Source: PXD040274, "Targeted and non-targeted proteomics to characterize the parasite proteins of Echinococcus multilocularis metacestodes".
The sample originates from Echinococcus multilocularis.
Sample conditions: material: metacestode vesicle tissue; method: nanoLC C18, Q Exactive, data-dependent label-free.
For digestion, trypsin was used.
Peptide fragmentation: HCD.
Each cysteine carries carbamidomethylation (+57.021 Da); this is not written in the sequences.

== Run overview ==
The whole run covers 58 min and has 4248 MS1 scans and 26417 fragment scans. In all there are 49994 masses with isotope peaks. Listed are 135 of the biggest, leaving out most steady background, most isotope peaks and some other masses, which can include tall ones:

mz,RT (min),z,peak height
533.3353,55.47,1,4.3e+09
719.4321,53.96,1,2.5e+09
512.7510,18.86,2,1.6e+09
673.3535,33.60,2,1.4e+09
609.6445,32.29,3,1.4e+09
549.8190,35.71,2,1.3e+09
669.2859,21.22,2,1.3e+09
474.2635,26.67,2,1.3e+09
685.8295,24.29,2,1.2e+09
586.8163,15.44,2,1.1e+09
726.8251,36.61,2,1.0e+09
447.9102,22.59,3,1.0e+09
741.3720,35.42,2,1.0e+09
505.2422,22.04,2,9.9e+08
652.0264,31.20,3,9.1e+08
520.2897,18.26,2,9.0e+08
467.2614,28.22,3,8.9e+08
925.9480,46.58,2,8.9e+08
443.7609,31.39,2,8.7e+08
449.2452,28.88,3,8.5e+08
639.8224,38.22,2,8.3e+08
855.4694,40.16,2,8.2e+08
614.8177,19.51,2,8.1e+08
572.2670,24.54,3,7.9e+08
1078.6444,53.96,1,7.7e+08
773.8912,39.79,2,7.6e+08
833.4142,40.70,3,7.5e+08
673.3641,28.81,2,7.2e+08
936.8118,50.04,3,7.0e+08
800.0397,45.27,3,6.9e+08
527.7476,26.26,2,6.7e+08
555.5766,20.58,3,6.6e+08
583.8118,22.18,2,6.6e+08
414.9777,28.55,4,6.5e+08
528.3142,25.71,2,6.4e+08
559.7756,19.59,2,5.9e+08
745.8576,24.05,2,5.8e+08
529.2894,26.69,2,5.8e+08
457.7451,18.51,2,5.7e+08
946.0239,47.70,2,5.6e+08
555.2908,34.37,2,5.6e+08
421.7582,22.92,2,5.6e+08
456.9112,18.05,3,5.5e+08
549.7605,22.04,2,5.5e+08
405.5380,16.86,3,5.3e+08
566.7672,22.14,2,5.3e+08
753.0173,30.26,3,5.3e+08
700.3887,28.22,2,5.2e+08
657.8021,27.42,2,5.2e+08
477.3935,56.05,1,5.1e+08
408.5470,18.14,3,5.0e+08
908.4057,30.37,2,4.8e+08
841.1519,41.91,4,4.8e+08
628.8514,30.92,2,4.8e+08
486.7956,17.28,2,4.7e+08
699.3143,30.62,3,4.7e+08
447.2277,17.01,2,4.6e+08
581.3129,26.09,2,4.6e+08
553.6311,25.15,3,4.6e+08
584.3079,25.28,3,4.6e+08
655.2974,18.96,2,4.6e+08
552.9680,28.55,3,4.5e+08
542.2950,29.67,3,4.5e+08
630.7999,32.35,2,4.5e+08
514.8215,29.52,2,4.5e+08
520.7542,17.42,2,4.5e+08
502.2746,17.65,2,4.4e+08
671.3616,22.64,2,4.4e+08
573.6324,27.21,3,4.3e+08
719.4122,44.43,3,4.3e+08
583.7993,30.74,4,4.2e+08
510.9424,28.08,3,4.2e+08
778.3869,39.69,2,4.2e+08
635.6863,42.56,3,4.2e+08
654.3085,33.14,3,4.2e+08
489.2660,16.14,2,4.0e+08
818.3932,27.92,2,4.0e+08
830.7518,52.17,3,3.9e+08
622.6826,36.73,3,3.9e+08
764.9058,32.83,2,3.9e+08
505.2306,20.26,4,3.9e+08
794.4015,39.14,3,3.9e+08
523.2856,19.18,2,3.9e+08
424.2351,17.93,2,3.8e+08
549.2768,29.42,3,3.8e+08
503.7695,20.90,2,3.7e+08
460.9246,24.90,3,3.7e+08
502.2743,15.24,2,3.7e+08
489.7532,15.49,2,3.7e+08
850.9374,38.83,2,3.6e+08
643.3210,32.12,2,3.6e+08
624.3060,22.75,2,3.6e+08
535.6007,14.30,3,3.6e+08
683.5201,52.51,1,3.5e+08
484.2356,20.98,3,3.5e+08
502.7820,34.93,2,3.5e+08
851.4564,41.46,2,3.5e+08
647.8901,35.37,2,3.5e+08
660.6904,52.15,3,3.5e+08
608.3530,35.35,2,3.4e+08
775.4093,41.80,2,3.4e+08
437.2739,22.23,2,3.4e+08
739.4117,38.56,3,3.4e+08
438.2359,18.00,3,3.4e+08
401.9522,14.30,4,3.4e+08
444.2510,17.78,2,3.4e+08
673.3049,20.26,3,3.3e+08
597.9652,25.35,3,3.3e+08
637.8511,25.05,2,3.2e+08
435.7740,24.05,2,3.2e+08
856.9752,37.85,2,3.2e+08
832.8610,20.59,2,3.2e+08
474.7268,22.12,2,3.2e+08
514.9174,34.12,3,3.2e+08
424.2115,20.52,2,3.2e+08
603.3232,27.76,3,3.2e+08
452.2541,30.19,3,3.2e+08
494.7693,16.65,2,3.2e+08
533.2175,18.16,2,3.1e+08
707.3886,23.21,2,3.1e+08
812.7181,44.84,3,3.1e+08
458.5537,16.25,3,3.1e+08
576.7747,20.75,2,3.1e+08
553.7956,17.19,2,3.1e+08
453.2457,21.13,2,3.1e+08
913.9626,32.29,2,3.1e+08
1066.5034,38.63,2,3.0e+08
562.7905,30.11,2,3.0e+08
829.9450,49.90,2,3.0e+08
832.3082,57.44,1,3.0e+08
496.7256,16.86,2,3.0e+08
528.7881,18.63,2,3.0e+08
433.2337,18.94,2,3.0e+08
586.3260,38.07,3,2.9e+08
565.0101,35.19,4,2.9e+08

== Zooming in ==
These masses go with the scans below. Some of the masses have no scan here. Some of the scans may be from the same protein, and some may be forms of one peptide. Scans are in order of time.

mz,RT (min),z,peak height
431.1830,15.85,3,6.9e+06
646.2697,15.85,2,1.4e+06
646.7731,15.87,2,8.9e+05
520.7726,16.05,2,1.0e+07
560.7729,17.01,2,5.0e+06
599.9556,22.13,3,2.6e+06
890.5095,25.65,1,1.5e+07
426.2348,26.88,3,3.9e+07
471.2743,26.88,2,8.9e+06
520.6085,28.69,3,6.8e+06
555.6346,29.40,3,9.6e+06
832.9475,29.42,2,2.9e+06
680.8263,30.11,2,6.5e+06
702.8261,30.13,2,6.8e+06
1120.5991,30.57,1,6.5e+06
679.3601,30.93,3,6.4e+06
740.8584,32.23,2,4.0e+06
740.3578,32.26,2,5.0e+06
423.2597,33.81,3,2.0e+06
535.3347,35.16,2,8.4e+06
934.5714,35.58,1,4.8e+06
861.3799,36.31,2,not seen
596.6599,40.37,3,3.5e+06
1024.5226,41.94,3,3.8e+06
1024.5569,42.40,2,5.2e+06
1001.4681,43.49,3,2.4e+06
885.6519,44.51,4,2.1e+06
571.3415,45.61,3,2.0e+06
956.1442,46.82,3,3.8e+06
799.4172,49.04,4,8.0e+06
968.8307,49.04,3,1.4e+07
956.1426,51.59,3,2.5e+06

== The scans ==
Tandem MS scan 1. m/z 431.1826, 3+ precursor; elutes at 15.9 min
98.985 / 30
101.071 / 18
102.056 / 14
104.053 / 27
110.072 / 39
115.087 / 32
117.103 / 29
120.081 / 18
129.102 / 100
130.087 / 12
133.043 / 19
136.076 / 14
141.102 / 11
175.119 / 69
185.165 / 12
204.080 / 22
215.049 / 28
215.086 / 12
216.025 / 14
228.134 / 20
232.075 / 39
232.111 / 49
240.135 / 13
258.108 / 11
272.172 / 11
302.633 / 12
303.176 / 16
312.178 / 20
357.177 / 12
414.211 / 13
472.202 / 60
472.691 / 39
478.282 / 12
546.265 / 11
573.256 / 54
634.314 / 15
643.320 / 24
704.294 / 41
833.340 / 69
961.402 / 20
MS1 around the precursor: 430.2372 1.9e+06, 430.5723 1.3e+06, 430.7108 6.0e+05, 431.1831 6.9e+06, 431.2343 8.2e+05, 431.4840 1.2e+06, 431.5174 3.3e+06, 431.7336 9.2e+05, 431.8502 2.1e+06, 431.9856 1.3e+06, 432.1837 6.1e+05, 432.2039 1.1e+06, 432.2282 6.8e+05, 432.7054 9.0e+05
Fragment assignments: 175.12 [y1], 312.18 [y2], 573.26 [y4], 704.29 [y5], 833.34 [y6], 961.40 [y7], 232.08 [b2], 472.69 [y7-NH3++], 204.08 [a2], 228.13 [internal VQ], 258.11 [internal QE], 357.18 [internal VQE], 101.07 [Q immonium], 102.06 [E immonium], 104.05 [M immonium], 110.07 [H immonium], 133.04 [C(cam) immonium]
Peptide call: ACVQEMTCHR (very strong)
Source protein: Striatin (EmuJ_000466700, A0A068XYD7)

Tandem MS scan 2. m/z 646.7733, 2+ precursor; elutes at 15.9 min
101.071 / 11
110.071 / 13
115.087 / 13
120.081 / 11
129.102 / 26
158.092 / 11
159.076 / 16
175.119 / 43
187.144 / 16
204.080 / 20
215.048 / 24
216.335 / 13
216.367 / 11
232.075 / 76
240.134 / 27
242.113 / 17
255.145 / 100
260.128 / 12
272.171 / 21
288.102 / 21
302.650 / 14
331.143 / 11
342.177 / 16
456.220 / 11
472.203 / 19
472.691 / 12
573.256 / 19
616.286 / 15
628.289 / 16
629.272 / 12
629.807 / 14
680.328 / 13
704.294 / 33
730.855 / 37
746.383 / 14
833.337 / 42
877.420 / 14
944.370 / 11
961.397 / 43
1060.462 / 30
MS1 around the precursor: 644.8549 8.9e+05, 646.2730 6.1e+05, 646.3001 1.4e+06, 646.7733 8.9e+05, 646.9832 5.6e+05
Fragment assignments: 175.12 [y1], 472.20 [y3], 573.26 [y4], 704.29 [y5], 833.34 [y6], 961.40 [y7], 1060.46 [y8], 232.08 [b2], 331.14 [b3], 158.09 [y1-NH3], 944.37 [y7-NH3], 472.69 [y7-NH3++], 204.08 [a2], 101.07 [Q immonium], 110.07 [H immonium]
Peptide call: ACVQEMTCHR as its M+1 isotope (very strong)
Source protein: Striatin (EmuJ_000466700, A0A068XYD7)

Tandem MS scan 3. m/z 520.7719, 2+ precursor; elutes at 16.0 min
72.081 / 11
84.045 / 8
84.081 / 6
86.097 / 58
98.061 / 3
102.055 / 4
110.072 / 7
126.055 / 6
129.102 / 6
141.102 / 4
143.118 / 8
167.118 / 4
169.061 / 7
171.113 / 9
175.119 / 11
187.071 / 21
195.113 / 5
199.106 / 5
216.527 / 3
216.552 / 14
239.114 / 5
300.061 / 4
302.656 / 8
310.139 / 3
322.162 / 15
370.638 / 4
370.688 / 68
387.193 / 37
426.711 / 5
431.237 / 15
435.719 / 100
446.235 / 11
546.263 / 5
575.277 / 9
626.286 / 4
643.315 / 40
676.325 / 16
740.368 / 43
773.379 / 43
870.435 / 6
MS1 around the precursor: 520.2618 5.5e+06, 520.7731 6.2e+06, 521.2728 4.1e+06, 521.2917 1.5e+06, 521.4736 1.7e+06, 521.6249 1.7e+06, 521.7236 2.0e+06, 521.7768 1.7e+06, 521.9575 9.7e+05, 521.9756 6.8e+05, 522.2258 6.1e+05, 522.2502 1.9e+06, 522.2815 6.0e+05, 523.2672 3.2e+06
Fragment assignments: 175.12 [y1], 446.24 [y4], 575.28 [y5], 676.33 [y6], 773.38 [y7], 387.19 [y7++], 870.44 [y8], 435.72 [y8++], 171.11 [b2], 426.71 [y8-H2O++], 143.12 [a2], 167.12 [internal PP-CO], 195.11 [internal PP], 199.11 [internal PT], 72.08 [V immonium], 84.05 [E-H2O immonium], 102.06 [E immonium]
Peptide call: VAPPTESPSR (very strong)
Source protein: Striatin (EmuJ_000466700, A0A068XYD7)
Probably co-isolated: EGIPPDQQR [z=2] - 187.07 [b2], 431.24 [y3], 546.26 [y4], 643.32 [y5], 740.37 [y6]

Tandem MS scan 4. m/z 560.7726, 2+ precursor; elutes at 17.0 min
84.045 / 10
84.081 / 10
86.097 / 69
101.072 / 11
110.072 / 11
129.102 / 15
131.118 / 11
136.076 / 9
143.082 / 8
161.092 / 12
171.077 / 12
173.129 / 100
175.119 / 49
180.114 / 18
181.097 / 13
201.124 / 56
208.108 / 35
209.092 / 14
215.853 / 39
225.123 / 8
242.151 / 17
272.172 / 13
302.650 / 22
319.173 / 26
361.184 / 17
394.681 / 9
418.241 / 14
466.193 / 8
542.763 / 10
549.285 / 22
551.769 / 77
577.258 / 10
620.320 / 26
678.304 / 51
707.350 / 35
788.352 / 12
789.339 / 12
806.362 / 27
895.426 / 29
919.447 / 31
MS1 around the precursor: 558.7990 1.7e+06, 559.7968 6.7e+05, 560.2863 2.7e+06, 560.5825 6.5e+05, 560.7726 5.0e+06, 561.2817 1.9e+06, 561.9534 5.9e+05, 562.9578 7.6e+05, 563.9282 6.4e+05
Fragment assignments: 175.12 [y1], 319.17 [y3], 418.24 [y4], 549.29 [y5], 620.32 [y6], 707.35 [y7], 895.43 [y9], 208.11 [b2-H2O], 209.09 [b2-NH3], 101.07 [a1], 551.77 [p-H2O++], 84.05 [Q-NH3 immonium]
Peptide call: QPSTSAMVGSR (very strong)
Source protein: Striatin (EmuJ_000466700, A0A068XYD7)
Probably co-isolated: TVIQTTDADR [z=2] - 201.12 [b2], 361.18 [y3], 577.26 [y5], 678.30 [y6], 806.36 [y7], 919.45 [y8]

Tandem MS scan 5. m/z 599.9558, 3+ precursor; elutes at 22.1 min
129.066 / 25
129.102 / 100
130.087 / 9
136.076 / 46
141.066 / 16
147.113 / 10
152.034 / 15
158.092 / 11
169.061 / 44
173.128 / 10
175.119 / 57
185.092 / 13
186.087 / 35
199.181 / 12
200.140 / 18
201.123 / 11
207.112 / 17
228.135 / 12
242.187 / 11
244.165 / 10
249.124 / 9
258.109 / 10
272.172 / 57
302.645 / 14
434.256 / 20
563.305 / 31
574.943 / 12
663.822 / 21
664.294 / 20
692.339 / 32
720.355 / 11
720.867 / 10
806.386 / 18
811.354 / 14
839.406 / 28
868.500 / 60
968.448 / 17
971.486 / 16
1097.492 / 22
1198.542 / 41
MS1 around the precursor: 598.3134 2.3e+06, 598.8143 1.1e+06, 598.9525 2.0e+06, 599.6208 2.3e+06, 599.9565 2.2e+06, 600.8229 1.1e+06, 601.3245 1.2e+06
Fragment assignments: 175.12 [y1], 434.26 [y3], 563.31 [y4], 692.34 [y5], 839.41 [y6], 968.45 [y7], 1097.49 [y8], 1198.54 [y9], 663.82 [y10++], 720.36 [y11++], 806.39 [y13++], 186.09 [b2], 169.06 [b2-NH3], 158.09 [a2], 242.19 [internal IK]
Peptide call: GQGDIKTEEFEEMKR as its M+1 isotope (strong)

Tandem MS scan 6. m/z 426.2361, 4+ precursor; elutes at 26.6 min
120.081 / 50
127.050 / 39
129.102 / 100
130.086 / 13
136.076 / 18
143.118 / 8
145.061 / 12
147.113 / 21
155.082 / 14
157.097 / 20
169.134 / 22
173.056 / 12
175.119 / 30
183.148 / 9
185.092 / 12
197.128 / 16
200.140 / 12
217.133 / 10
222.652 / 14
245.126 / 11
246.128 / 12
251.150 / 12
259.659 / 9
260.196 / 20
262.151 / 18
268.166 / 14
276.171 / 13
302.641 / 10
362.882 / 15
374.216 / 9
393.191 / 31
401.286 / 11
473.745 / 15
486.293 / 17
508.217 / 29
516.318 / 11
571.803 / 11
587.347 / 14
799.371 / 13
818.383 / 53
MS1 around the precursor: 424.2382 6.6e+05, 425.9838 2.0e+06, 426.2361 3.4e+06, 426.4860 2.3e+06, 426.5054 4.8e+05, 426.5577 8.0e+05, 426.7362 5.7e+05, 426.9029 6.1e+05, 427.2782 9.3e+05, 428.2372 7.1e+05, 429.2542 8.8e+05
Fragment assignments: none
Peptide call: none found

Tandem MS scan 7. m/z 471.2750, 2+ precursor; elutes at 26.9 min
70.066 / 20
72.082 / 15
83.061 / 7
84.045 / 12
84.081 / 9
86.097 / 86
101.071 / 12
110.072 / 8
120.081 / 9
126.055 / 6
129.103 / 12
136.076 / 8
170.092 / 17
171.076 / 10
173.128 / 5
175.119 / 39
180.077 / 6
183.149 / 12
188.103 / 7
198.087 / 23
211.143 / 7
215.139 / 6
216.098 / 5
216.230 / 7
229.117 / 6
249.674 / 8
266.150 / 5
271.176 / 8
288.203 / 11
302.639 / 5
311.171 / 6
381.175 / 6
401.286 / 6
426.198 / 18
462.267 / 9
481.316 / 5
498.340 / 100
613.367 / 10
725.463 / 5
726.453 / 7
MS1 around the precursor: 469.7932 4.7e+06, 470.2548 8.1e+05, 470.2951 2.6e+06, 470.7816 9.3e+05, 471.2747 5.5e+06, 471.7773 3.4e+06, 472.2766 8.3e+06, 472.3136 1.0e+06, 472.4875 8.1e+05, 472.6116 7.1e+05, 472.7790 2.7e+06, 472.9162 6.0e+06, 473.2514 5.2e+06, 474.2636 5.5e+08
Fragment assignments: 175.12 [y1], 288.20 [y2], 401.29 [y3], 498.34 [y4], 249.67 [y4++], 613.37 [y5], 726.45 [y6], 216.10 [b2], 271.18 [y2-NH3], 481.32 [y4-NH3], 198.09 [b2-H2O], 311.17 [b3-H2O], 426.20 [b4-H2O], 101.07 [a1], 188.10 [a2], 462.27 [p-H2O++], 183.15 [internal PI-CO], 211.14 [internal PI], 229.12 [internal LD], 70.07 [P immonium], 84.05 [Q-NH3 immonium], 86.10 [L/I immonium]
Peptide call: QSLDPILR (very strong)
Source protein: Neurofascin/L1/NrCAM C-terminal domain-containing protein (EmuJ_001058700, A0A068YDM3)

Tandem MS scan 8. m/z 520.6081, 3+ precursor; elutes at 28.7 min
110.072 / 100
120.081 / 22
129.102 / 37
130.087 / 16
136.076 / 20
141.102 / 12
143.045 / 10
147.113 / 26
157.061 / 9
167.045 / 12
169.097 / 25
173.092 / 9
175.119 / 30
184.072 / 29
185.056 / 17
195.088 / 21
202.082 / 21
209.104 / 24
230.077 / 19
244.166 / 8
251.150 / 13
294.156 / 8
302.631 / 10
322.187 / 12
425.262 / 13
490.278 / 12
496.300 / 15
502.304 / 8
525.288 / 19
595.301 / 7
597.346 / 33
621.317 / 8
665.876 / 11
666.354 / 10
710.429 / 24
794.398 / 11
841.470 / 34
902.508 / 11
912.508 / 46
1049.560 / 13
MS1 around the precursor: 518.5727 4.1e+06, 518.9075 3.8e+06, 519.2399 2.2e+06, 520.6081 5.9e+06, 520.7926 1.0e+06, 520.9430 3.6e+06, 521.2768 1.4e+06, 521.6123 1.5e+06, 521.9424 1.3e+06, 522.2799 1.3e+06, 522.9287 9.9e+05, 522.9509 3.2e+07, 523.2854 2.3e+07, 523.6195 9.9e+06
Fragment assignments: 175.12 [y1], 425.26 [y3], 496.30 [y4], 597.35 [y5], 710.43 [y6], 841.47 [y7], 912.51 [y8], 1049.56 [y9], 525.29 [y9++], 665.88 [y12++], 230.08 [b2], 202.08 [a2], 141.10 [internal PA-CO], 169.10 [internal PA], 173.09 [internal TA], 209.10 [internal HA], 251.15 [internal LH], 322.19 [internal ALH], 490.28 [internal PALHA], 621.32 [internal PALHAM], 110.07 [H immonium]
Peptide call: NDPALHAMLTAHIR (very strong)
Source protein: Neurofascin/L1/NrCAM C-terminal domain-containing protein (EmuJ_001058700, A0A068YDM3)

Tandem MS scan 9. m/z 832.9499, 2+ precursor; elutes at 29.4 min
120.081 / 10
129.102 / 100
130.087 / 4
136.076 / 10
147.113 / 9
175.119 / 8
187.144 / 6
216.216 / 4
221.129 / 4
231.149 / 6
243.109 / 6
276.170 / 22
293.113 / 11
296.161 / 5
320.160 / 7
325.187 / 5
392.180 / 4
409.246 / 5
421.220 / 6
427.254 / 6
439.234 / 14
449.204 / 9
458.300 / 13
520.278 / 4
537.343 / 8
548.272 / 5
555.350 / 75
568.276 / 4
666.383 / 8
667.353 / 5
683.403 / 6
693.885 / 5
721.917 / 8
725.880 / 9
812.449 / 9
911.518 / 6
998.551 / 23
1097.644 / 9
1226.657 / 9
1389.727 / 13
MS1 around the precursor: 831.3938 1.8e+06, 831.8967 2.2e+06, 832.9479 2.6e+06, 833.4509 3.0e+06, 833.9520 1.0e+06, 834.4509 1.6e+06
Fragment assignments: 147.11 [y1], 458.30 [y4], 555.35 [y5], 683.40 [y6], 812.45 [y7], 911.52 [y8], 998.55 [y9], 1226.66 [y11], 1389.73 [y12], 276.17 [b2], 439.23 [b3], 568.28 [b4], 129.10 [y1-H2O], 130.09 [y1-NH3], 537.34 [y5-H2O], 666.38 [y6-NH3], 421.22 [b3-H2O], 293.11 [internal YE], 296.16 [internal PPT], 392.18 [internal YEV], 409.25 [internal PPTI], 520.28 [internal KYEV], 120.08 [F immonium], 136.08 [Y immonium]
Peptide call: FKYEVSVEQPPTIK (very strong)
Source protein: Neurofascin/L1/NrCAM C-terminal domain-containing protein (EmuJ_001058700, A0A068YDM3)

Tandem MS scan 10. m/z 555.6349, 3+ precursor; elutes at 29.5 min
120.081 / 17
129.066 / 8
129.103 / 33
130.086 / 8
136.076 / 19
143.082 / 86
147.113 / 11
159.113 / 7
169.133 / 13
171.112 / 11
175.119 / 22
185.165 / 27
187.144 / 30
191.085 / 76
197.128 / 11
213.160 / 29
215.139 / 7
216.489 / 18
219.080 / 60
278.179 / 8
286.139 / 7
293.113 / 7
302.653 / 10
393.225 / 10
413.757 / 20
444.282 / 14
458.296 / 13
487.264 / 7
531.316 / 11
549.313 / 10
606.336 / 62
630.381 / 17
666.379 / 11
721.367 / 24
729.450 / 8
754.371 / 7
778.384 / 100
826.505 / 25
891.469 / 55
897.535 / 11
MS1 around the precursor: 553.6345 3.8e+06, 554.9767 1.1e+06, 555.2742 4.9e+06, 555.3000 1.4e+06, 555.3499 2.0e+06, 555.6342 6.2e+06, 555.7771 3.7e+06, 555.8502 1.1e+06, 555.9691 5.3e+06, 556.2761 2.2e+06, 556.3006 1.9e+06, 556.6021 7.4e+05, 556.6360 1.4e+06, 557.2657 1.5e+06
Fragment assignments: 147.11 [y1], 458.30 [y4], 278.18 [y5++], 549.31 [y10++], 754.37 [b6], 129.10 [y1-H2O], 130.09 [y1-NH3], 666.38 [y6-NH3], 120.08 [F immonium], 136.08 [Y immonium]
Peptide call: FKYEVSVEQPPTIK (strong)
Source protein: Neurofascin/L1/NrCAM C-terminal domain-containing protein (EmuJ_001058700, A0A068YDM3)

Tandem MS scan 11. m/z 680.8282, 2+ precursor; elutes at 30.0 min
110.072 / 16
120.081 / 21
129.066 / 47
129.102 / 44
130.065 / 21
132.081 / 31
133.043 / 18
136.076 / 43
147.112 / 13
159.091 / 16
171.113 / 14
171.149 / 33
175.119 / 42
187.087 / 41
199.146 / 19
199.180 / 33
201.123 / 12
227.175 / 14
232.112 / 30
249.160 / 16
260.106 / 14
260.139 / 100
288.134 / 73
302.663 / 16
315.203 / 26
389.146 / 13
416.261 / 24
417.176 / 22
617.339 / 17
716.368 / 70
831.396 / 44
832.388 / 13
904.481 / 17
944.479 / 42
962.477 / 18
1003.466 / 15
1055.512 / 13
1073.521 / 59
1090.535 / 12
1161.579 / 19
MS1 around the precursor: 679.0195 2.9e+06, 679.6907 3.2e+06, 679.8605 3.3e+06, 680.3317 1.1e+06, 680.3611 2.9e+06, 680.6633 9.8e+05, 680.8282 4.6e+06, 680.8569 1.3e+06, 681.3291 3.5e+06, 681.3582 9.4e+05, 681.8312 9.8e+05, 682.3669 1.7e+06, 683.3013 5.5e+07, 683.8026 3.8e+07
Fragment assignments: 175.12 [y1], 416.26 [y3], 716.37 [y6], 831.40 [y7], 944.48 [y8], 1073.52 [y9], 288.13 [b2], 417.18 [b3], 1055.51 [y9-H2O], 260.14 [a2], 159.09 [W immonium]
Peptide call: TWELDGQDLQR (very strong)
Source protein: Neurofascin/L1/NrCAM C-terminal domain-containing protein (EmuJ_001058700, A0A068YDM3)

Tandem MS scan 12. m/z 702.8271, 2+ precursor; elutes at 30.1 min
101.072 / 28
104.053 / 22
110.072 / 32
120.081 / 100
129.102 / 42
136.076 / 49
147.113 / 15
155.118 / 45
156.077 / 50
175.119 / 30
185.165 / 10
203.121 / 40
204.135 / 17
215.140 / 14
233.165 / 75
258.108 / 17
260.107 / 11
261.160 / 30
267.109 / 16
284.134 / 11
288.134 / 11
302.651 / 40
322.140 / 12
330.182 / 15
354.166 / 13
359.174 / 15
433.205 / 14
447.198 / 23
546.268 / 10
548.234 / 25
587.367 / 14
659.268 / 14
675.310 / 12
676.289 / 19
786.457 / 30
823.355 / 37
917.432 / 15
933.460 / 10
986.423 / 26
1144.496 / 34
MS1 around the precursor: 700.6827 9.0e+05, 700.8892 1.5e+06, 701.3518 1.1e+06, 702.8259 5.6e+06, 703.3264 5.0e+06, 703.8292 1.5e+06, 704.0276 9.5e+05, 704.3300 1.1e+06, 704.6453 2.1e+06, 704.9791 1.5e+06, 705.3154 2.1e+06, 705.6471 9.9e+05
Fragment assignments: 147.11 [y1], 204.14 [y2], 433.21 [y4], 548.23 [y5], 676.29 [y6], 823.36 [y7], 986.42 [y8], 1144.50 [y10], 261.16 [b2], 129.10 [y1-H2O], 659.27 [y6-NH3], 330.18 [b3-H2O], 233.17 [a2], 322.14 [internal SAY], 101.07 [Q immonium], 120.08 [F immonium], 136.08 [Y immonium]
Peptide call: IFSAYFQDNDGK (very strong)
Source protein: Neurofascin/L1/NrCAM C-terminal domain-containing protein (EmuJ_001058700, A0A068YDM3)

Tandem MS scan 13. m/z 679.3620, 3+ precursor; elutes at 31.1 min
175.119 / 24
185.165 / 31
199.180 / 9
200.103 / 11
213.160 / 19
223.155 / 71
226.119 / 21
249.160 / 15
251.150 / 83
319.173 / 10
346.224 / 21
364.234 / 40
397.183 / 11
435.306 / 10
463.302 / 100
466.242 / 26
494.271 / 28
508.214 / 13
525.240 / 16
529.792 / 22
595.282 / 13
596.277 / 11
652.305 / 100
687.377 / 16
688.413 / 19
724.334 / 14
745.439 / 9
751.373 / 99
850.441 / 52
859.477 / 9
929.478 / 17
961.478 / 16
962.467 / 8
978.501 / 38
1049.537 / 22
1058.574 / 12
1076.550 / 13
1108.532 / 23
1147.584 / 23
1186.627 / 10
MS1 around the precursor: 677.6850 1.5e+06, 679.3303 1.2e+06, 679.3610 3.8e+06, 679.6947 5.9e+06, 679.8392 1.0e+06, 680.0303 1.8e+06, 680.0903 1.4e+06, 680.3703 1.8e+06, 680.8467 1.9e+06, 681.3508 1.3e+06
Fragment assignments: 175.12 [y1], 319.17 [y3], 466.24 [y4], 595.28 [y5], 652.31 [y6], 751.37 [y7], 850.44 [y8], 978.50 [y9], 1049.54 [y10], 251.15 [b2], 364.23 [b3], 463.30 [b4], 688.41 [b6], 745.44 [b7], 859.48 [b8], 494.27 [b9++], 1058.57 [b10], 529.79 [b10++], 1186.63 [b11], 961.48 [y9-NH3], 346.22 [b3-H2O], 223.16 [a2], 435.31 [a4], 185.17 [internal IV-CO], 200.10 [internal QA], 213.16 [internal IV], 226.12 [internal PQ], 397.18 [internal PQGN], 525.24 [internal PQGNQ], 596.28 [internal PQGNQA]
Peptide call: HLIVPQGNQAQVVGEFSGR (very strong)
Source protein: Neurofascin/L1/NrCAM C-terminal domain-containing protein (EmuJ_001058700, A0A068YDM3)

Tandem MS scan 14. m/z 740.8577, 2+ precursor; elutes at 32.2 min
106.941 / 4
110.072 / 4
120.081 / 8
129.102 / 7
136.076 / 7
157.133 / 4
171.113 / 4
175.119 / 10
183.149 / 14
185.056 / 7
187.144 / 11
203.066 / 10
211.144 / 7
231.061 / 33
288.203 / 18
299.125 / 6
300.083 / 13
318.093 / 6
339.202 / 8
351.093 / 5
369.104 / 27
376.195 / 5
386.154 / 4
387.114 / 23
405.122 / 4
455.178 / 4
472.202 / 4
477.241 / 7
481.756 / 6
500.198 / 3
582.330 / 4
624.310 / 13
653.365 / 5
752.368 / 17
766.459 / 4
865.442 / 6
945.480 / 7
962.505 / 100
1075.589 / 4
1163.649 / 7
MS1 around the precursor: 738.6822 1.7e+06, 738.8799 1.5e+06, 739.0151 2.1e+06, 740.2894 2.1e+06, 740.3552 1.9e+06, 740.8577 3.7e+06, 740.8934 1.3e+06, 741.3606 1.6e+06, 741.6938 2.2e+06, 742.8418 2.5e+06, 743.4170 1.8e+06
Fragment assignments: 175.12 [y1], 376.20 [y3], 477.24 [y4], 624.31 [y5], 752.37 [y6], 962.51 [y8], 481.76 [y8++], 1075.59 [y9], 231.06 [b2], 318.09 [b3], 405.12 [b4], 945.48 [y8-NH3], 300.08 [b3-H2O], 387.11 [b4-H2O], 500.20 [b5-H2O], 203.07 [a2], 183.15 [internal LP-CO], 211.14 [internal LP], 339.20 [internal PIQ], 120.08 [F immonium]
Peptide call: DDSSLPIQFTSNR as its M+1 isotope (very strong)
Source protein: Neurofascin/L1/NrCAM C-terminal domain-containing protein (EmuJ_001058700, A0A068YDM3)

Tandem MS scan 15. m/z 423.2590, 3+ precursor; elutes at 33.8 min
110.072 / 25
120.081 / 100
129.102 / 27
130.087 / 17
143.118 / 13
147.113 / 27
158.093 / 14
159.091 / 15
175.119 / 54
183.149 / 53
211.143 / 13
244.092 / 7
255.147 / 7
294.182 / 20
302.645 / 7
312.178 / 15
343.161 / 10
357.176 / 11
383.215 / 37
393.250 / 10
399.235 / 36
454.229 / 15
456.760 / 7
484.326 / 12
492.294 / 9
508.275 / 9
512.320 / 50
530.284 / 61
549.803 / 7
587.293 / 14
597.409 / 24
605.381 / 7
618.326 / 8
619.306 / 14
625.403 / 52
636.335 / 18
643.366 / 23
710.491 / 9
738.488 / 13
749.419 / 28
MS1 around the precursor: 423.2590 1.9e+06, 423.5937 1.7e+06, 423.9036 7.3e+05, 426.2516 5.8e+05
Fragment assignments: 175.12 [y1], 312.18 [y2], 383.22 [y3], 530.28 [y4], 643.37 [y5], 399.24 [b3], 512.32 [b4], 625.40 [b5], 738.49 [b6], 158.09 [y1-NH3], 484.33 [a4], 597.41 [a5], 710.49 [a6], 110.07 [H immonium], 120.08 [F immonium]
Peptide call: RLELLLFAHR (very strong)
Source protein: Innexin (inx, A0A068Y4Z1)

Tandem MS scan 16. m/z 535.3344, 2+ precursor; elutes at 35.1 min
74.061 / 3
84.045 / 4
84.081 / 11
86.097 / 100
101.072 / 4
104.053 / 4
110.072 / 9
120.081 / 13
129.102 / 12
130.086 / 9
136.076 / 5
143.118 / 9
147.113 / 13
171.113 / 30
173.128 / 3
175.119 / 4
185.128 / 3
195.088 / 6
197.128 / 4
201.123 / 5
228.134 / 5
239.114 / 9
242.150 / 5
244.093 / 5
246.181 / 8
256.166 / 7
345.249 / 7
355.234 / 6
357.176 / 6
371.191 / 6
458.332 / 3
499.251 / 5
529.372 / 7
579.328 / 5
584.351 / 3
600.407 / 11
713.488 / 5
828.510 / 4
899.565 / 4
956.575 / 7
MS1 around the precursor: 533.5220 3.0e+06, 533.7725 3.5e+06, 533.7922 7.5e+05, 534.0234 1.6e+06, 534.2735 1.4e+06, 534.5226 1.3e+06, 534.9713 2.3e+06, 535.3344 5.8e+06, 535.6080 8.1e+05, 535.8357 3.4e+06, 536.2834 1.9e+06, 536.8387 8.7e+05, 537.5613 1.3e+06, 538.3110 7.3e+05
Fragment assignments: 147.11 [y1], 246.18 [y2], 345.25 [y3], 458.33 [y4], 529.37 [y5], 600.41 [y6], 713.49 [y7], 828.51 [y8], 956.58 [y10], 171.11 [b2], 242.15 [b3], 357.18 [b4], 129.10 [y1-H2O], 130.09 [y1-NH3], 143.12 [a2], 185.13 [internal LA], 244.09 [internal GAD], 256.17 [internal LAA], 355.23 [internal AAIV], 371.19 [internal ADLA], 84.08 [K-NH3 immonium], 86.10 [L/I immonium]
Peptide call: LGADLAAIVVK (very strong)
Source protein: Innexin (inx, A0A068Y4Z1)

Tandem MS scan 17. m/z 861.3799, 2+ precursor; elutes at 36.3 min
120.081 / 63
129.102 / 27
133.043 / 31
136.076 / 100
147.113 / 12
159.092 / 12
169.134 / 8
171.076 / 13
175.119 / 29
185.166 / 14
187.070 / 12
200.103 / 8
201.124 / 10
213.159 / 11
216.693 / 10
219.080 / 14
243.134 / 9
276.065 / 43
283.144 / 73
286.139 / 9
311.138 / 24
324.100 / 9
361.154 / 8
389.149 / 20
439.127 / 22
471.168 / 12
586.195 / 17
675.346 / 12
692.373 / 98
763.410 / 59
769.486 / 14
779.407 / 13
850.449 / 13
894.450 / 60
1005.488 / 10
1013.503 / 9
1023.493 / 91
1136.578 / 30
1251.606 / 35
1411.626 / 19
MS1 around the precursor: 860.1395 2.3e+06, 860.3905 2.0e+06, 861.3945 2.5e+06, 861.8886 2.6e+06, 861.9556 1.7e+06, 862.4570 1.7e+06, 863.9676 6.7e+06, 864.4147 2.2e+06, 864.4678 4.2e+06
Fragment assignments: 175.12 [y1], 692.37 [y6], 763.41 [y7], 894.45 [y8], 1023.49 [y9], 1136.58 [y10], 1251.61 [y11], 1411.63 [y12], 311.14 [b2], 471.17 [b3], 586.20 [b4], 675.35 [y6-NH3], 1005.49 [y9-H2O], 283.14 [a2], 243.13 [internal IE], 276.07 [internal CD], 324.10 [internal YC], 389.15 [internal CDI], 439.13 [internal YCD], 120.08 [F immonium], 133.04 [C(cam) immonium], 136.08 [Y immonium]
Peptide call: FYCDIEMAPYSGLR (strong)
Source protein: Neurofascin/L1/NrCAM C-terminal domain-containing protein (EmuJ_001058700, A0A068YDM3)

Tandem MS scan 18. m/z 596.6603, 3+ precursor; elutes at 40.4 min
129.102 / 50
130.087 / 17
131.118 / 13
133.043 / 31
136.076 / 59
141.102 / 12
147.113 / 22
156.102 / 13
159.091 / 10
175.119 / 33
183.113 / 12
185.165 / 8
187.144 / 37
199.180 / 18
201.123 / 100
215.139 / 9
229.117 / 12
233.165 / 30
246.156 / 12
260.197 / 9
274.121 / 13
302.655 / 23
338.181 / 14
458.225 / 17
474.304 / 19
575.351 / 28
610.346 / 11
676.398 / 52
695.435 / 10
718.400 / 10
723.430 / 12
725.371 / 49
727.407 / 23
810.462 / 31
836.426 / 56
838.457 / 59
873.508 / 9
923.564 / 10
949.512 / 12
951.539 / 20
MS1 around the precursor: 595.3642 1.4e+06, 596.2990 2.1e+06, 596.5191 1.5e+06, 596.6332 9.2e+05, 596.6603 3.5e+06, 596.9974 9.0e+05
Fragment assignments: 175.12 [y1], 474.30 [y4], 575.35 [y5], 676.40 [y6], 836.43 [y7], 949.51 [y8], 725.37 [b6], 838.46 [b7], 951.54 [b8], 274.12 [a2], 810.46 [a7], 133.04 [C(cam) immonium], 159.09 [W immonium]
Peptide call: DWRPIGILCTTSIVR as its M+1 isotope (very strong)
Source protein: Neurofascin/L1/NrCAM C-terminal domain-containing protein (EmuJ_001058700, A0A068YDM3)

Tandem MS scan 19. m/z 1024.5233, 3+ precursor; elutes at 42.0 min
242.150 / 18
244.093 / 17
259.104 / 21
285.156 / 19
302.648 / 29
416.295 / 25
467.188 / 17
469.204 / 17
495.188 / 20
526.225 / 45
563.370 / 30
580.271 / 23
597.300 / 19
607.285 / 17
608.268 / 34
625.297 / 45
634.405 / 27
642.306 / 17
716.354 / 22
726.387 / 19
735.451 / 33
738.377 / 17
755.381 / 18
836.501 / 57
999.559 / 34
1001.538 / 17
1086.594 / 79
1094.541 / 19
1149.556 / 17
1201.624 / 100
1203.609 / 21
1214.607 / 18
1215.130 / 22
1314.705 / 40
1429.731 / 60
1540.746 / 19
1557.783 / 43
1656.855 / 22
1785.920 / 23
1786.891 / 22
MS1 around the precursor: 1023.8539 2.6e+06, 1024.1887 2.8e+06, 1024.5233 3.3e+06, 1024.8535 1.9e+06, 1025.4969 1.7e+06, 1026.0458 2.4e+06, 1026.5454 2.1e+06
Fragment assignments: 416.30 [y3], 563.37 [y4], 634.41 [y5], 735.45 [y6], 836.50 [y7], 999.56 [y8], 1086.59 [y9], 1201.62 [y10], 1314.71 [y11], 1429.73 [y12], 1557.78 [y13], 1656.86 [y14], 1785.92 [y15], 1214.61 [y21++], 285.16 [b3], 1540.75 [y13-NH3], 1149.56 [y20-NH3++], 469.20 [b5-NH3], 526.23 [b6-NH3], 625.30 [b7-NH3], 738.38 [b8-NH3], 242.15 [internal IQ], 244.09 [internal QD], 259.10 [internal GNS]
Peptide call: LGNSNGVIQSNSIEVQDIDSYTTAFIKR as its M+2 isotope (moderate); else LGNSNGVIQSN(+0.98)SIEVQDIDSYTTAFIKR as its M+1 isotope (very weak); else LGNSN(+0.98)GVIQSNSIEVQDIDSYTTAFIKR as its M+1 isotope (very weak)
Source protein: Neurofascin/L1/NrCAM C-terminal domain-containing protein (EmuJ_001058700, A0A068YDM3)

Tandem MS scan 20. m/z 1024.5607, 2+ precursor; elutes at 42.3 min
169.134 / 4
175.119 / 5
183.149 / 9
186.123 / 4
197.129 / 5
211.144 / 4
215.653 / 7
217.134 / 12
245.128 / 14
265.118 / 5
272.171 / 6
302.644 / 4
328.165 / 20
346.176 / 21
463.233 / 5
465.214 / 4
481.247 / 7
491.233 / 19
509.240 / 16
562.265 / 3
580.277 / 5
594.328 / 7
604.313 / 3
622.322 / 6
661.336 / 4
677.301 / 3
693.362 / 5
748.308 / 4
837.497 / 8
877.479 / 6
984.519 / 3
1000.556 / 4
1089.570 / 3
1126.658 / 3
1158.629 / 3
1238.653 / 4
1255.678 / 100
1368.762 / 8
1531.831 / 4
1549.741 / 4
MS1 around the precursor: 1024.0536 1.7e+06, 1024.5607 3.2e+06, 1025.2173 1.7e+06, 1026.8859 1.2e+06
Fragment assignments: 175.12 [y1], 272.17 [y2], 837.50 [y7], 1000.56 [y8], 1158.63 [y10], 1255.68 [y11], 1368.76 [y12], 1531.83 [y13], 1238.65 [y11-NH3], 661.34 [b6-H2O], 169.13 [internal VP-CO], 183.15 [internal IP-CO], 197.13 [internal VP], 211.14 [internal IP], 217.13 [internal PF-CO], 245.13 [internal PF], 265.12 [internal TY], 328.17 [internal PFT-H2O], 346.18 [internal PFT], 509.24 [internal PFTY], 622.32 [internal PFTYI]
Peptide call: AVPFTYIPGTYPNQIIPR as its M+1 isotope (very strong)
Source protein: Neurofascin/L1/NrCAM C-terminal domain-containing protein (EmuJ_001058700, A0A068YDM3)

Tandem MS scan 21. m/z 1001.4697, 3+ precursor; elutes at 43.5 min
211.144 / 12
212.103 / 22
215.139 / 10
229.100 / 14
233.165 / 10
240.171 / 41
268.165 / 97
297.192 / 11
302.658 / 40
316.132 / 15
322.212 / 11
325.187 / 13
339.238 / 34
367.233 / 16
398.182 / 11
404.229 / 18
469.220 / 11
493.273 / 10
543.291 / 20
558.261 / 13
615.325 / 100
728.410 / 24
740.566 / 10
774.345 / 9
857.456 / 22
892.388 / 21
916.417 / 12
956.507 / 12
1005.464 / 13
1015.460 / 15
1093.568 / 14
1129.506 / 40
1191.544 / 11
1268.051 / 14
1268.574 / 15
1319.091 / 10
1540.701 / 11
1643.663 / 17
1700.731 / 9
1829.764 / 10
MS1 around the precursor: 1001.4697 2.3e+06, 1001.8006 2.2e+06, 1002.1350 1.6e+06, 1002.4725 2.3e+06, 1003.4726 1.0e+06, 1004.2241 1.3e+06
Fragment assignments: 404.23 [y3], 615.33 [y5], 728.41 [y6], 857.46 [y7], 956.51 [y8], 1093.57 [y9], 1540.70 [y14], 1700.73 [y15], 1015.46 [y18++], 1129.51 [y20++], 268.17 [b3], 367.23 [b4], 493.27 [b6-H2O], 240.17 [a3], 339.24 [a4], 211.14 [internal PI], 212.10 [internal PN], 229.10 [internal PM], 316.13 [internal PMS], 325.19 [internal LPN], 398.18 [internal PNW], 469.22 [internal PNWA], 558.26 [internal PMSLE]
Peptide call: GPIVGSSFPMSLECGGSMDHVELPNWAK (strong)
Source protein: Neurofascin/L1/NrCAM C-terminal domain-containing protein (EmuJ_001058700, A0A068YDM3)

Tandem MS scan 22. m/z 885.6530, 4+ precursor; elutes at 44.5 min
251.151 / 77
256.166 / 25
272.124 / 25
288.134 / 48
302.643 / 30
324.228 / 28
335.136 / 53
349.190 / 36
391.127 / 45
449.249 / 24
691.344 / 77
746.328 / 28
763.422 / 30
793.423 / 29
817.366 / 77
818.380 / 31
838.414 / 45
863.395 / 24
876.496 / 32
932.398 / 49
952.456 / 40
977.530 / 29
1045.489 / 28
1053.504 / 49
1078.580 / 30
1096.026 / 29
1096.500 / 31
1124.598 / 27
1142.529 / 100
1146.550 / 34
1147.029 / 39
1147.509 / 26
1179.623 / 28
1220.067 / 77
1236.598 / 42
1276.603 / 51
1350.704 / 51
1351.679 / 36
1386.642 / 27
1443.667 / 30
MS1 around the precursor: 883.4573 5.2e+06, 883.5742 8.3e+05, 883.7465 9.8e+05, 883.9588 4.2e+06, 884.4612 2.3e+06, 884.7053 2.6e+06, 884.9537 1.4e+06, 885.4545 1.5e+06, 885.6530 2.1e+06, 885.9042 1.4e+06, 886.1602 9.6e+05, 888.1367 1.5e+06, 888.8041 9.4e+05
Fragment assignments: 746.33 [y5], 817.37 [y6], 932.40 [y7], 1045.49 [y8], 1142.53 [y9], 1096.03 [y17++], 1146.55 [y18++], 1220.07 [y19++], 1276.60 [y20++], 1386.64 [y22++], 1443.67 [y23++], 391.13 [b4], 272.12 [internal GDV], 335.14 [internal YNG]
Peptide call: SMGDVYNGYIFTSNWDRDKFPLDATYFCR as its M+1 isotope (strong)
Source protein: Neurofascin/L1/NrCAM C-terminal domain-containing protein (EmuJ_001058700, A0A068YDM3)

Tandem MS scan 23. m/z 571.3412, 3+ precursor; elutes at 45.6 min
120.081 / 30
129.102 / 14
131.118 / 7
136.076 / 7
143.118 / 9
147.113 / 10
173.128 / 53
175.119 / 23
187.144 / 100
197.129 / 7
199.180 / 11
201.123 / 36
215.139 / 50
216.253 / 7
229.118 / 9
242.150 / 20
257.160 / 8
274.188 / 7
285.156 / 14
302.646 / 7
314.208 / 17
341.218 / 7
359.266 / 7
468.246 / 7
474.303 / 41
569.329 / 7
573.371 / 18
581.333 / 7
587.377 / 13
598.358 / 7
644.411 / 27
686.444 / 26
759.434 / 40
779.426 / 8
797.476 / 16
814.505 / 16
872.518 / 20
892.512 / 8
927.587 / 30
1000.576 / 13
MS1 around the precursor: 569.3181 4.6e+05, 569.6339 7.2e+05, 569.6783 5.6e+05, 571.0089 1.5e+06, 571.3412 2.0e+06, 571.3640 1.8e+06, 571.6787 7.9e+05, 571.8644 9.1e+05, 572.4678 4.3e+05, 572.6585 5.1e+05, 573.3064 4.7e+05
Fragment assignments: 175.12 [y1], 274.19 [y2], 474.30 [y4], 573.37 [y5], 644.41 [y6], 759.43 [y7], 872.52 [y8], 1000.58 [y9], 201.12 [b2], 314.21 [b3], 598.36 [b6], 257.16 [y2-NH3], 581.33 [b6-NH3], 173.13 [a2], 229.12 [internal ID], 242.15 [internal IQ], 285.16 [internal ING], 341.22 [internal LIN]
Peptide call: SLLINGIQIDAVSLVR as its M+1 isotope (strong)
Source protein: Neurofascin/L1/NrCAM C-terminal domain-containing protein (EmuJ_001058700, A0A068YDM3)

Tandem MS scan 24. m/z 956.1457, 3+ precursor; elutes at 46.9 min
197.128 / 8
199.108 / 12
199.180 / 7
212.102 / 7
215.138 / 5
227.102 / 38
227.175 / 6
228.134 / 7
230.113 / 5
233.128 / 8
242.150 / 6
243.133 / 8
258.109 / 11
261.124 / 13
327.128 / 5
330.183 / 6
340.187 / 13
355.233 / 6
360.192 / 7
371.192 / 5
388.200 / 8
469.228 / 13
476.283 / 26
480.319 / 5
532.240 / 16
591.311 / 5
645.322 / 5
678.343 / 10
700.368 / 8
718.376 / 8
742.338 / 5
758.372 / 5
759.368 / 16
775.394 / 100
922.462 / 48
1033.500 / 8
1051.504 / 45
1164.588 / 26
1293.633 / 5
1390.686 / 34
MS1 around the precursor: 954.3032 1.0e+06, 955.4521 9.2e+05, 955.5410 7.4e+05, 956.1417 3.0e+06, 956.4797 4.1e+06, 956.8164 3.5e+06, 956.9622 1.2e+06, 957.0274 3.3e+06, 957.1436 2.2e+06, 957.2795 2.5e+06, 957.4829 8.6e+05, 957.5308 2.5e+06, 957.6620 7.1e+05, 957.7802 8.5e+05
Fragment assignments: 476.28 [y4], 591.31 [y5], 678.34 [y6], 775.39 [y7], 388.20 [y7++], 922.46 [y8], 1051.50 [y9], 1164.59 [y10], 1293.63 [y11], 1390.69 [y12], 227.18 [b2], 355.23 [b3], 718.38 [b6], 758.37 [y7-NH3], 1033.50 [y9-H2O], 700.37 [b6-H2O], 199.18 [a2], 199.11 [internal PE-CO], 212.10 [internal NP], 215.14 [internal EI-CO], 227.10 [internal PE], 228.13 [internal LN], 230.11 [internal QE-CO], 233.13 [internal PY-CO], 242.15 [internal LQ], 243.13 [internal EI], 258.11 [internal QE], 261.12 [internal PY], 340.19 [internal PEI], 360.19 [internal PYV], 371.19 [internal LQE], 469.23 [internal PEIE], 532.24 [internal PYVGD], 645.32 [internal PYVGDL]
Peptide call: LLQESFPYVGDLNPEIEFPSDTSIR (very strong)
Source protein: Neurofascin/L1/NrCAM C-terminal domain-containing protein (EmuJ_001058700, A0A068YDM3)

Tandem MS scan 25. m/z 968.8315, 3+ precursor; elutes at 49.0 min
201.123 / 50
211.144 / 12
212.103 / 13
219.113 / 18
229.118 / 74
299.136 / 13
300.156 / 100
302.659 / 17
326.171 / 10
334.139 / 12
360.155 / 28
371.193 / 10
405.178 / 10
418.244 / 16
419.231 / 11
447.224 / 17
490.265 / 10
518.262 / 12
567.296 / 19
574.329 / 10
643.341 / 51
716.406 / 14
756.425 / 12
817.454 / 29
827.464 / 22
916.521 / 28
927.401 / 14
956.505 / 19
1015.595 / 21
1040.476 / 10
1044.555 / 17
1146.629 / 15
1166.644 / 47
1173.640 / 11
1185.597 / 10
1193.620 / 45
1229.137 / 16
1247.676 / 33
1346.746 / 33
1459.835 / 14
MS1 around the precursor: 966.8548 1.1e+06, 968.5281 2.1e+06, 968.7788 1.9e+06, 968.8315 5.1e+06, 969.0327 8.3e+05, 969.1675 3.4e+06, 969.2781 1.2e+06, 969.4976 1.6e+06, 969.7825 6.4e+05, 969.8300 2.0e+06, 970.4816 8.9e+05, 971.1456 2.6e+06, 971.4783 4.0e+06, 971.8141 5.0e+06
Fragment assignments: 418.24 [y4], 716.41 [y7], 817.45 [y8], 916.52 [y9], 1015.60 [y10], 1146.63 [y11], 1247.68 [y12], 1346.75 [y13], 1459.84 [y14], 1044.56 [y20++], 1193.62 [y23++], 1229.14 [y24++], 229.12 [b2], 300.16 [b3], 447.22 [b4], 518.26 [b5], 201.12 [a2], 419.23 [a4], 490.27 [a5], 212.10 [internal PN], 219.11 [internal AF], 299.14 [internal PNS], 405.18 [internal SPYG]
Peptide call: DLAFAPNSPYGSSHIVTMVVTNALGSVR as its M+1 isotope (very strong)
Source protein: Neurofascin/L1/NrCAM C-terminal domain-containing protein (EmuJ_001058700, A0A068YDM3)

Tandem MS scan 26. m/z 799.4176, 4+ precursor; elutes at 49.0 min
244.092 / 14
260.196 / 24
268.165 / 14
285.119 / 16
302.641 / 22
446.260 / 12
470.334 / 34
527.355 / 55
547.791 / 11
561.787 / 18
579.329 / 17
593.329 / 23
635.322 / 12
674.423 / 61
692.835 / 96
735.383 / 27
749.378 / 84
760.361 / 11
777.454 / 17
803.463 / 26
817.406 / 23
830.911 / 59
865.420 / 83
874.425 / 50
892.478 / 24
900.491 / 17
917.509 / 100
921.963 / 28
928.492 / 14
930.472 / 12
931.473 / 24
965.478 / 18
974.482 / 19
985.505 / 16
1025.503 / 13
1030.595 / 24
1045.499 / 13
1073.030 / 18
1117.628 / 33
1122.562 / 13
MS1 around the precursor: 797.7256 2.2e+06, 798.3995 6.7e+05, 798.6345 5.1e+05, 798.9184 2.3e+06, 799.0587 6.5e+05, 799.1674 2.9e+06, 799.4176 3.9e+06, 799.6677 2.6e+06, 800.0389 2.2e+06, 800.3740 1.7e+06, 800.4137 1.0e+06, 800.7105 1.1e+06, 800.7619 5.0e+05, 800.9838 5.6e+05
Fragment assignments: 260.20 [y2], 470.33 [y4], 527.36 [y5], 674.42 [y6], 803.46 [y7], 917.51 [y8], 1030.60 [y9], 1117.63 [y10], 579.33 [b5], 928.49 [b8], 985.51 [b9], 1122.56 [b10], 561.79 [b10++], 635.32 [b11++], 692.84 [b12++], 749.38 [b13++], 830.91 [b14++], 874.43 [b15++], 974.48 [b17++], 865.42 [b15-H2O++], 921.96 [b16-H2O++], 965.48 [b17-H2O++], 1073.03 [b19-H2O++], 900.49 [a8], 244.09 [internal NE], 268.17 [internal GPL]
Peptide call: LPRPDTFTGHFDLYSLSQSINEFGPLLK as its M+2 isotope (very strong)
Source protein: Striatin (EmuJ_000466700, A0A068XYD7)

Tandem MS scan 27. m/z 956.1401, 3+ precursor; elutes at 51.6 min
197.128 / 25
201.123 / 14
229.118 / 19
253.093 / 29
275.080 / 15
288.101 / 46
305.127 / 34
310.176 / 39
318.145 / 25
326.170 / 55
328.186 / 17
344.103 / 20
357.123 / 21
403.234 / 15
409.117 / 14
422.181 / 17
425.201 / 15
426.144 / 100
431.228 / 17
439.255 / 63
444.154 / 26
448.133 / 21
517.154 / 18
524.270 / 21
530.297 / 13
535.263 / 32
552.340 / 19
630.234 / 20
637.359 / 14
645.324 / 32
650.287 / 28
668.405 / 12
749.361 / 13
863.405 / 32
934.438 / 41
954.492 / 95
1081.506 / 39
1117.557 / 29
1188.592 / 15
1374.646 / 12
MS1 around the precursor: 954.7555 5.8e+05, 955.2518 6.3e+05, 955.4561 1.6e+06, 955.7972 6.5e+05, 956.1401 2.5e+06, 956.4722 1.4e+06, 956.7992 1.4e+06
Fragment assignments: 422.18 [y3], 535.26 [y4], 650.29 [y5], 749.36 [y6], 863.41 [y7], 934.44 [y8], 1081.51 [y9], 229.12 [b2], 328.19 [b3], 310.18 [b3-H2O], 201.12 [a2]
Peptide call: EVVLNIAQDNALFDELFANVDLSCR as its M+1 isotope (moderate); else EVVLNIAQDN(+0.98)ALFDELFANVDLSCR (very weak)
Source protein: Neurofascin/L1/NrCAM C-terminal domain-containing protein (EmuJ_001058700, A0A068YDM3)

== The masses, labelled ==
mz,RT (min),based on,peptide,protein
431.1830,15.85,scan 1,ACVQEMTCHR,Striatin (A0A068XYD7)
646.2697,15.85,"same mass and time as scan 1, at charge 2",ACVQEMTCHR,Striatin (A0A068XYD7)
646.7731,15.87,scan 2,ACVQEMTCHR as its M+1 isotope,Striatin (A0A068XYD7)
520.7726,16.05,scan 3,VAPPTESPSR,Striatin (A0A068XYD7)
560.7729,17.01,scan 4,QPSTSAMVGSR,Striatin (A0A068XYD7)
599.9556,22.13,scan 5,GQGDIKTEEFEEMKR as its M+1 isotope,-
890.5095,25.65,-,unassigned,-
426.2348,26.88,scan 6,unassigned,-
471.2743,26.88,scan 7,QSLDPILR,Neurofascin/L1/NrCAM C-terminal domain-containing protein (A0A068YDM3)
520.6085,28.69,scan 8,NDPALHAMLTAHIR,Neurofascin/L1/NrCAM C-terminal domain-containing protein (A0A068YDM3)
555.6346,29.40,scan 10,FKYEVSVEQPPTIK,Neurofascin/L1/NrCAM C-terminal domain-containing protein (A0A068YDM3)
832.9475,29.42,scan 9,FKYEVSVEQPPTIK,Neurofascin/L1/NrCAM C-terminal domain-containing protein (A0A068YDM3)
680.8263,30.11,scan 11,TWELDGQDLQR,Neurofascin/L1/NrCAM C-terminal domain-containing protein (A0A068YDM3)
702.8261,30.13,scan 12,IFSAYFQDNDGK,Neurofascin/L1/NrCAM C-terminal domain-containing protein (A0A068YDM3)
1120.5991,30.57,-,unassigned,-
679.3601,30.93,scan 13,HLIVPQGNQAQVVGEFSGR,Neurofascin/L1/NrCAM C-terminal domain-containing protein (A0A068YDM3)
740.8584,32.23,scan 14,DDSSLPIQFTSNR as its M+1 isotope,Neurofascin/L1/NrCAM C-terminal domain-containing protein (A0A068YDM3)
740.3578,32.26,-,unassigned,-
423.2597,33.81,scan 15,RLELLLFAHR,inx
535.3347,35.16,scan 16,LGADLAAIVVK,inx
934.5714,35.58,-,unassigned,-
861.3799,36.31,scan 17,FYCDIEMAPYSGLR,Neurofascin/L1/NrCAM C-terminal domain-containing protein (A0A068YDM3)
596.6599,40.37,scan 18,DWRPIGILCTTSIVR as its M+1 isotope,Neurofascin/L1/NrCAM C-terminal domain-containing protein (A0A068YDM3)
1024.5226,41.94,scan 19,LGNSNGVIQSNSIEVQDIDSYTTAFIKR as its M+2 isotope (uncertain),Neurofascin/L1/NrCAM C-terminal domain-containing protein (A0A068YDM3)
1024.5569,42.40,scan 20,AVPFTYIPGTYPNQIIPR as its M+1 isotope,Neurofascin/L1/NrCAM C-terminal domain-containing protein (A0A068YDM3)
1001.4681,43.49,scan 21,GPIVGSSFPMSLECGGSMDHVELPNWAK,Neurofascin/L1/NrCAM C-terminal domain-containing protein (A0A068YDM3)
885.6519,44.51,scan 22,SMGDVYNGYIFTSNWDRDKFPLDATYFCR as its M+1 isotope,Neurofascin/L1/NrCAM C-terminal domain-containing protein (A0A068YDM3)
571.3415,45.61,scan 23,SLLINGIQIDAVSLVR as its M+1 isotope,Neurofascin/L1/NrCAM C-terminal domain-containing protein (A0A068YDM3)
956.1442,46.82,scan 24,LLQESFPYVGDLNPEIEFPSDTSIR,Neurofascin/L1/NrCAM C-terminal domain-containing protein (A0A068YDM3)
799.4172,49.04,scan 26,LPRPDTFTGHFDLYSLSQSINEFGPLLK as its M+2 isotope,Striatin (A0A068XYD7)
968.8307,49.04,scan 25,DLAFAPNSPYGSSHIVTMVVTNALGSVR as its M+1 isotope,Neurofascin/L1/NrCAM C-terminal domain-containing protein (A0A068YDM3)
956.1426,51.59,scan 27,EVVLNIAQDNALFDELFANVDLSCR as its M+1 isotope (uncertain),Neurofascin/L1/NrCAM C-terminal domain-containing protein (A0A068YDM3)

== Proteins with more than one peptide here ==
- Scans 1, 2, 3, 4 and 26: 4 peptides of Striatin (EmuJ_000466700, A0A068XYD7). These scans cover residues 395-405, 520-547, 665-674 and 794-803 of its 837 residues.
- Scans 7, 8, 9, 10, 11, 12, 13, 14, 17, 18, 19, 20, 21, 22, 23, 24, 25 and 27: 17 peptides of Neurofascin/L1/NrCAM C-terminal domain-containing protein (EmuJ_001058700, A0A068YDM3). These scans cover residues 124-216, 270-284, 287-316, 355-367, 397-410, 416-434, 439-454, 461-485, 490-517, 551-564, 568-578, 595-619 and 644-657 of its 812 residues.
- Scans 15 and 16: 2 peptides of Innexin (inx, A0A068Y4Z1). These scans cover residues 139-149 and 172-181 of its 455 residues.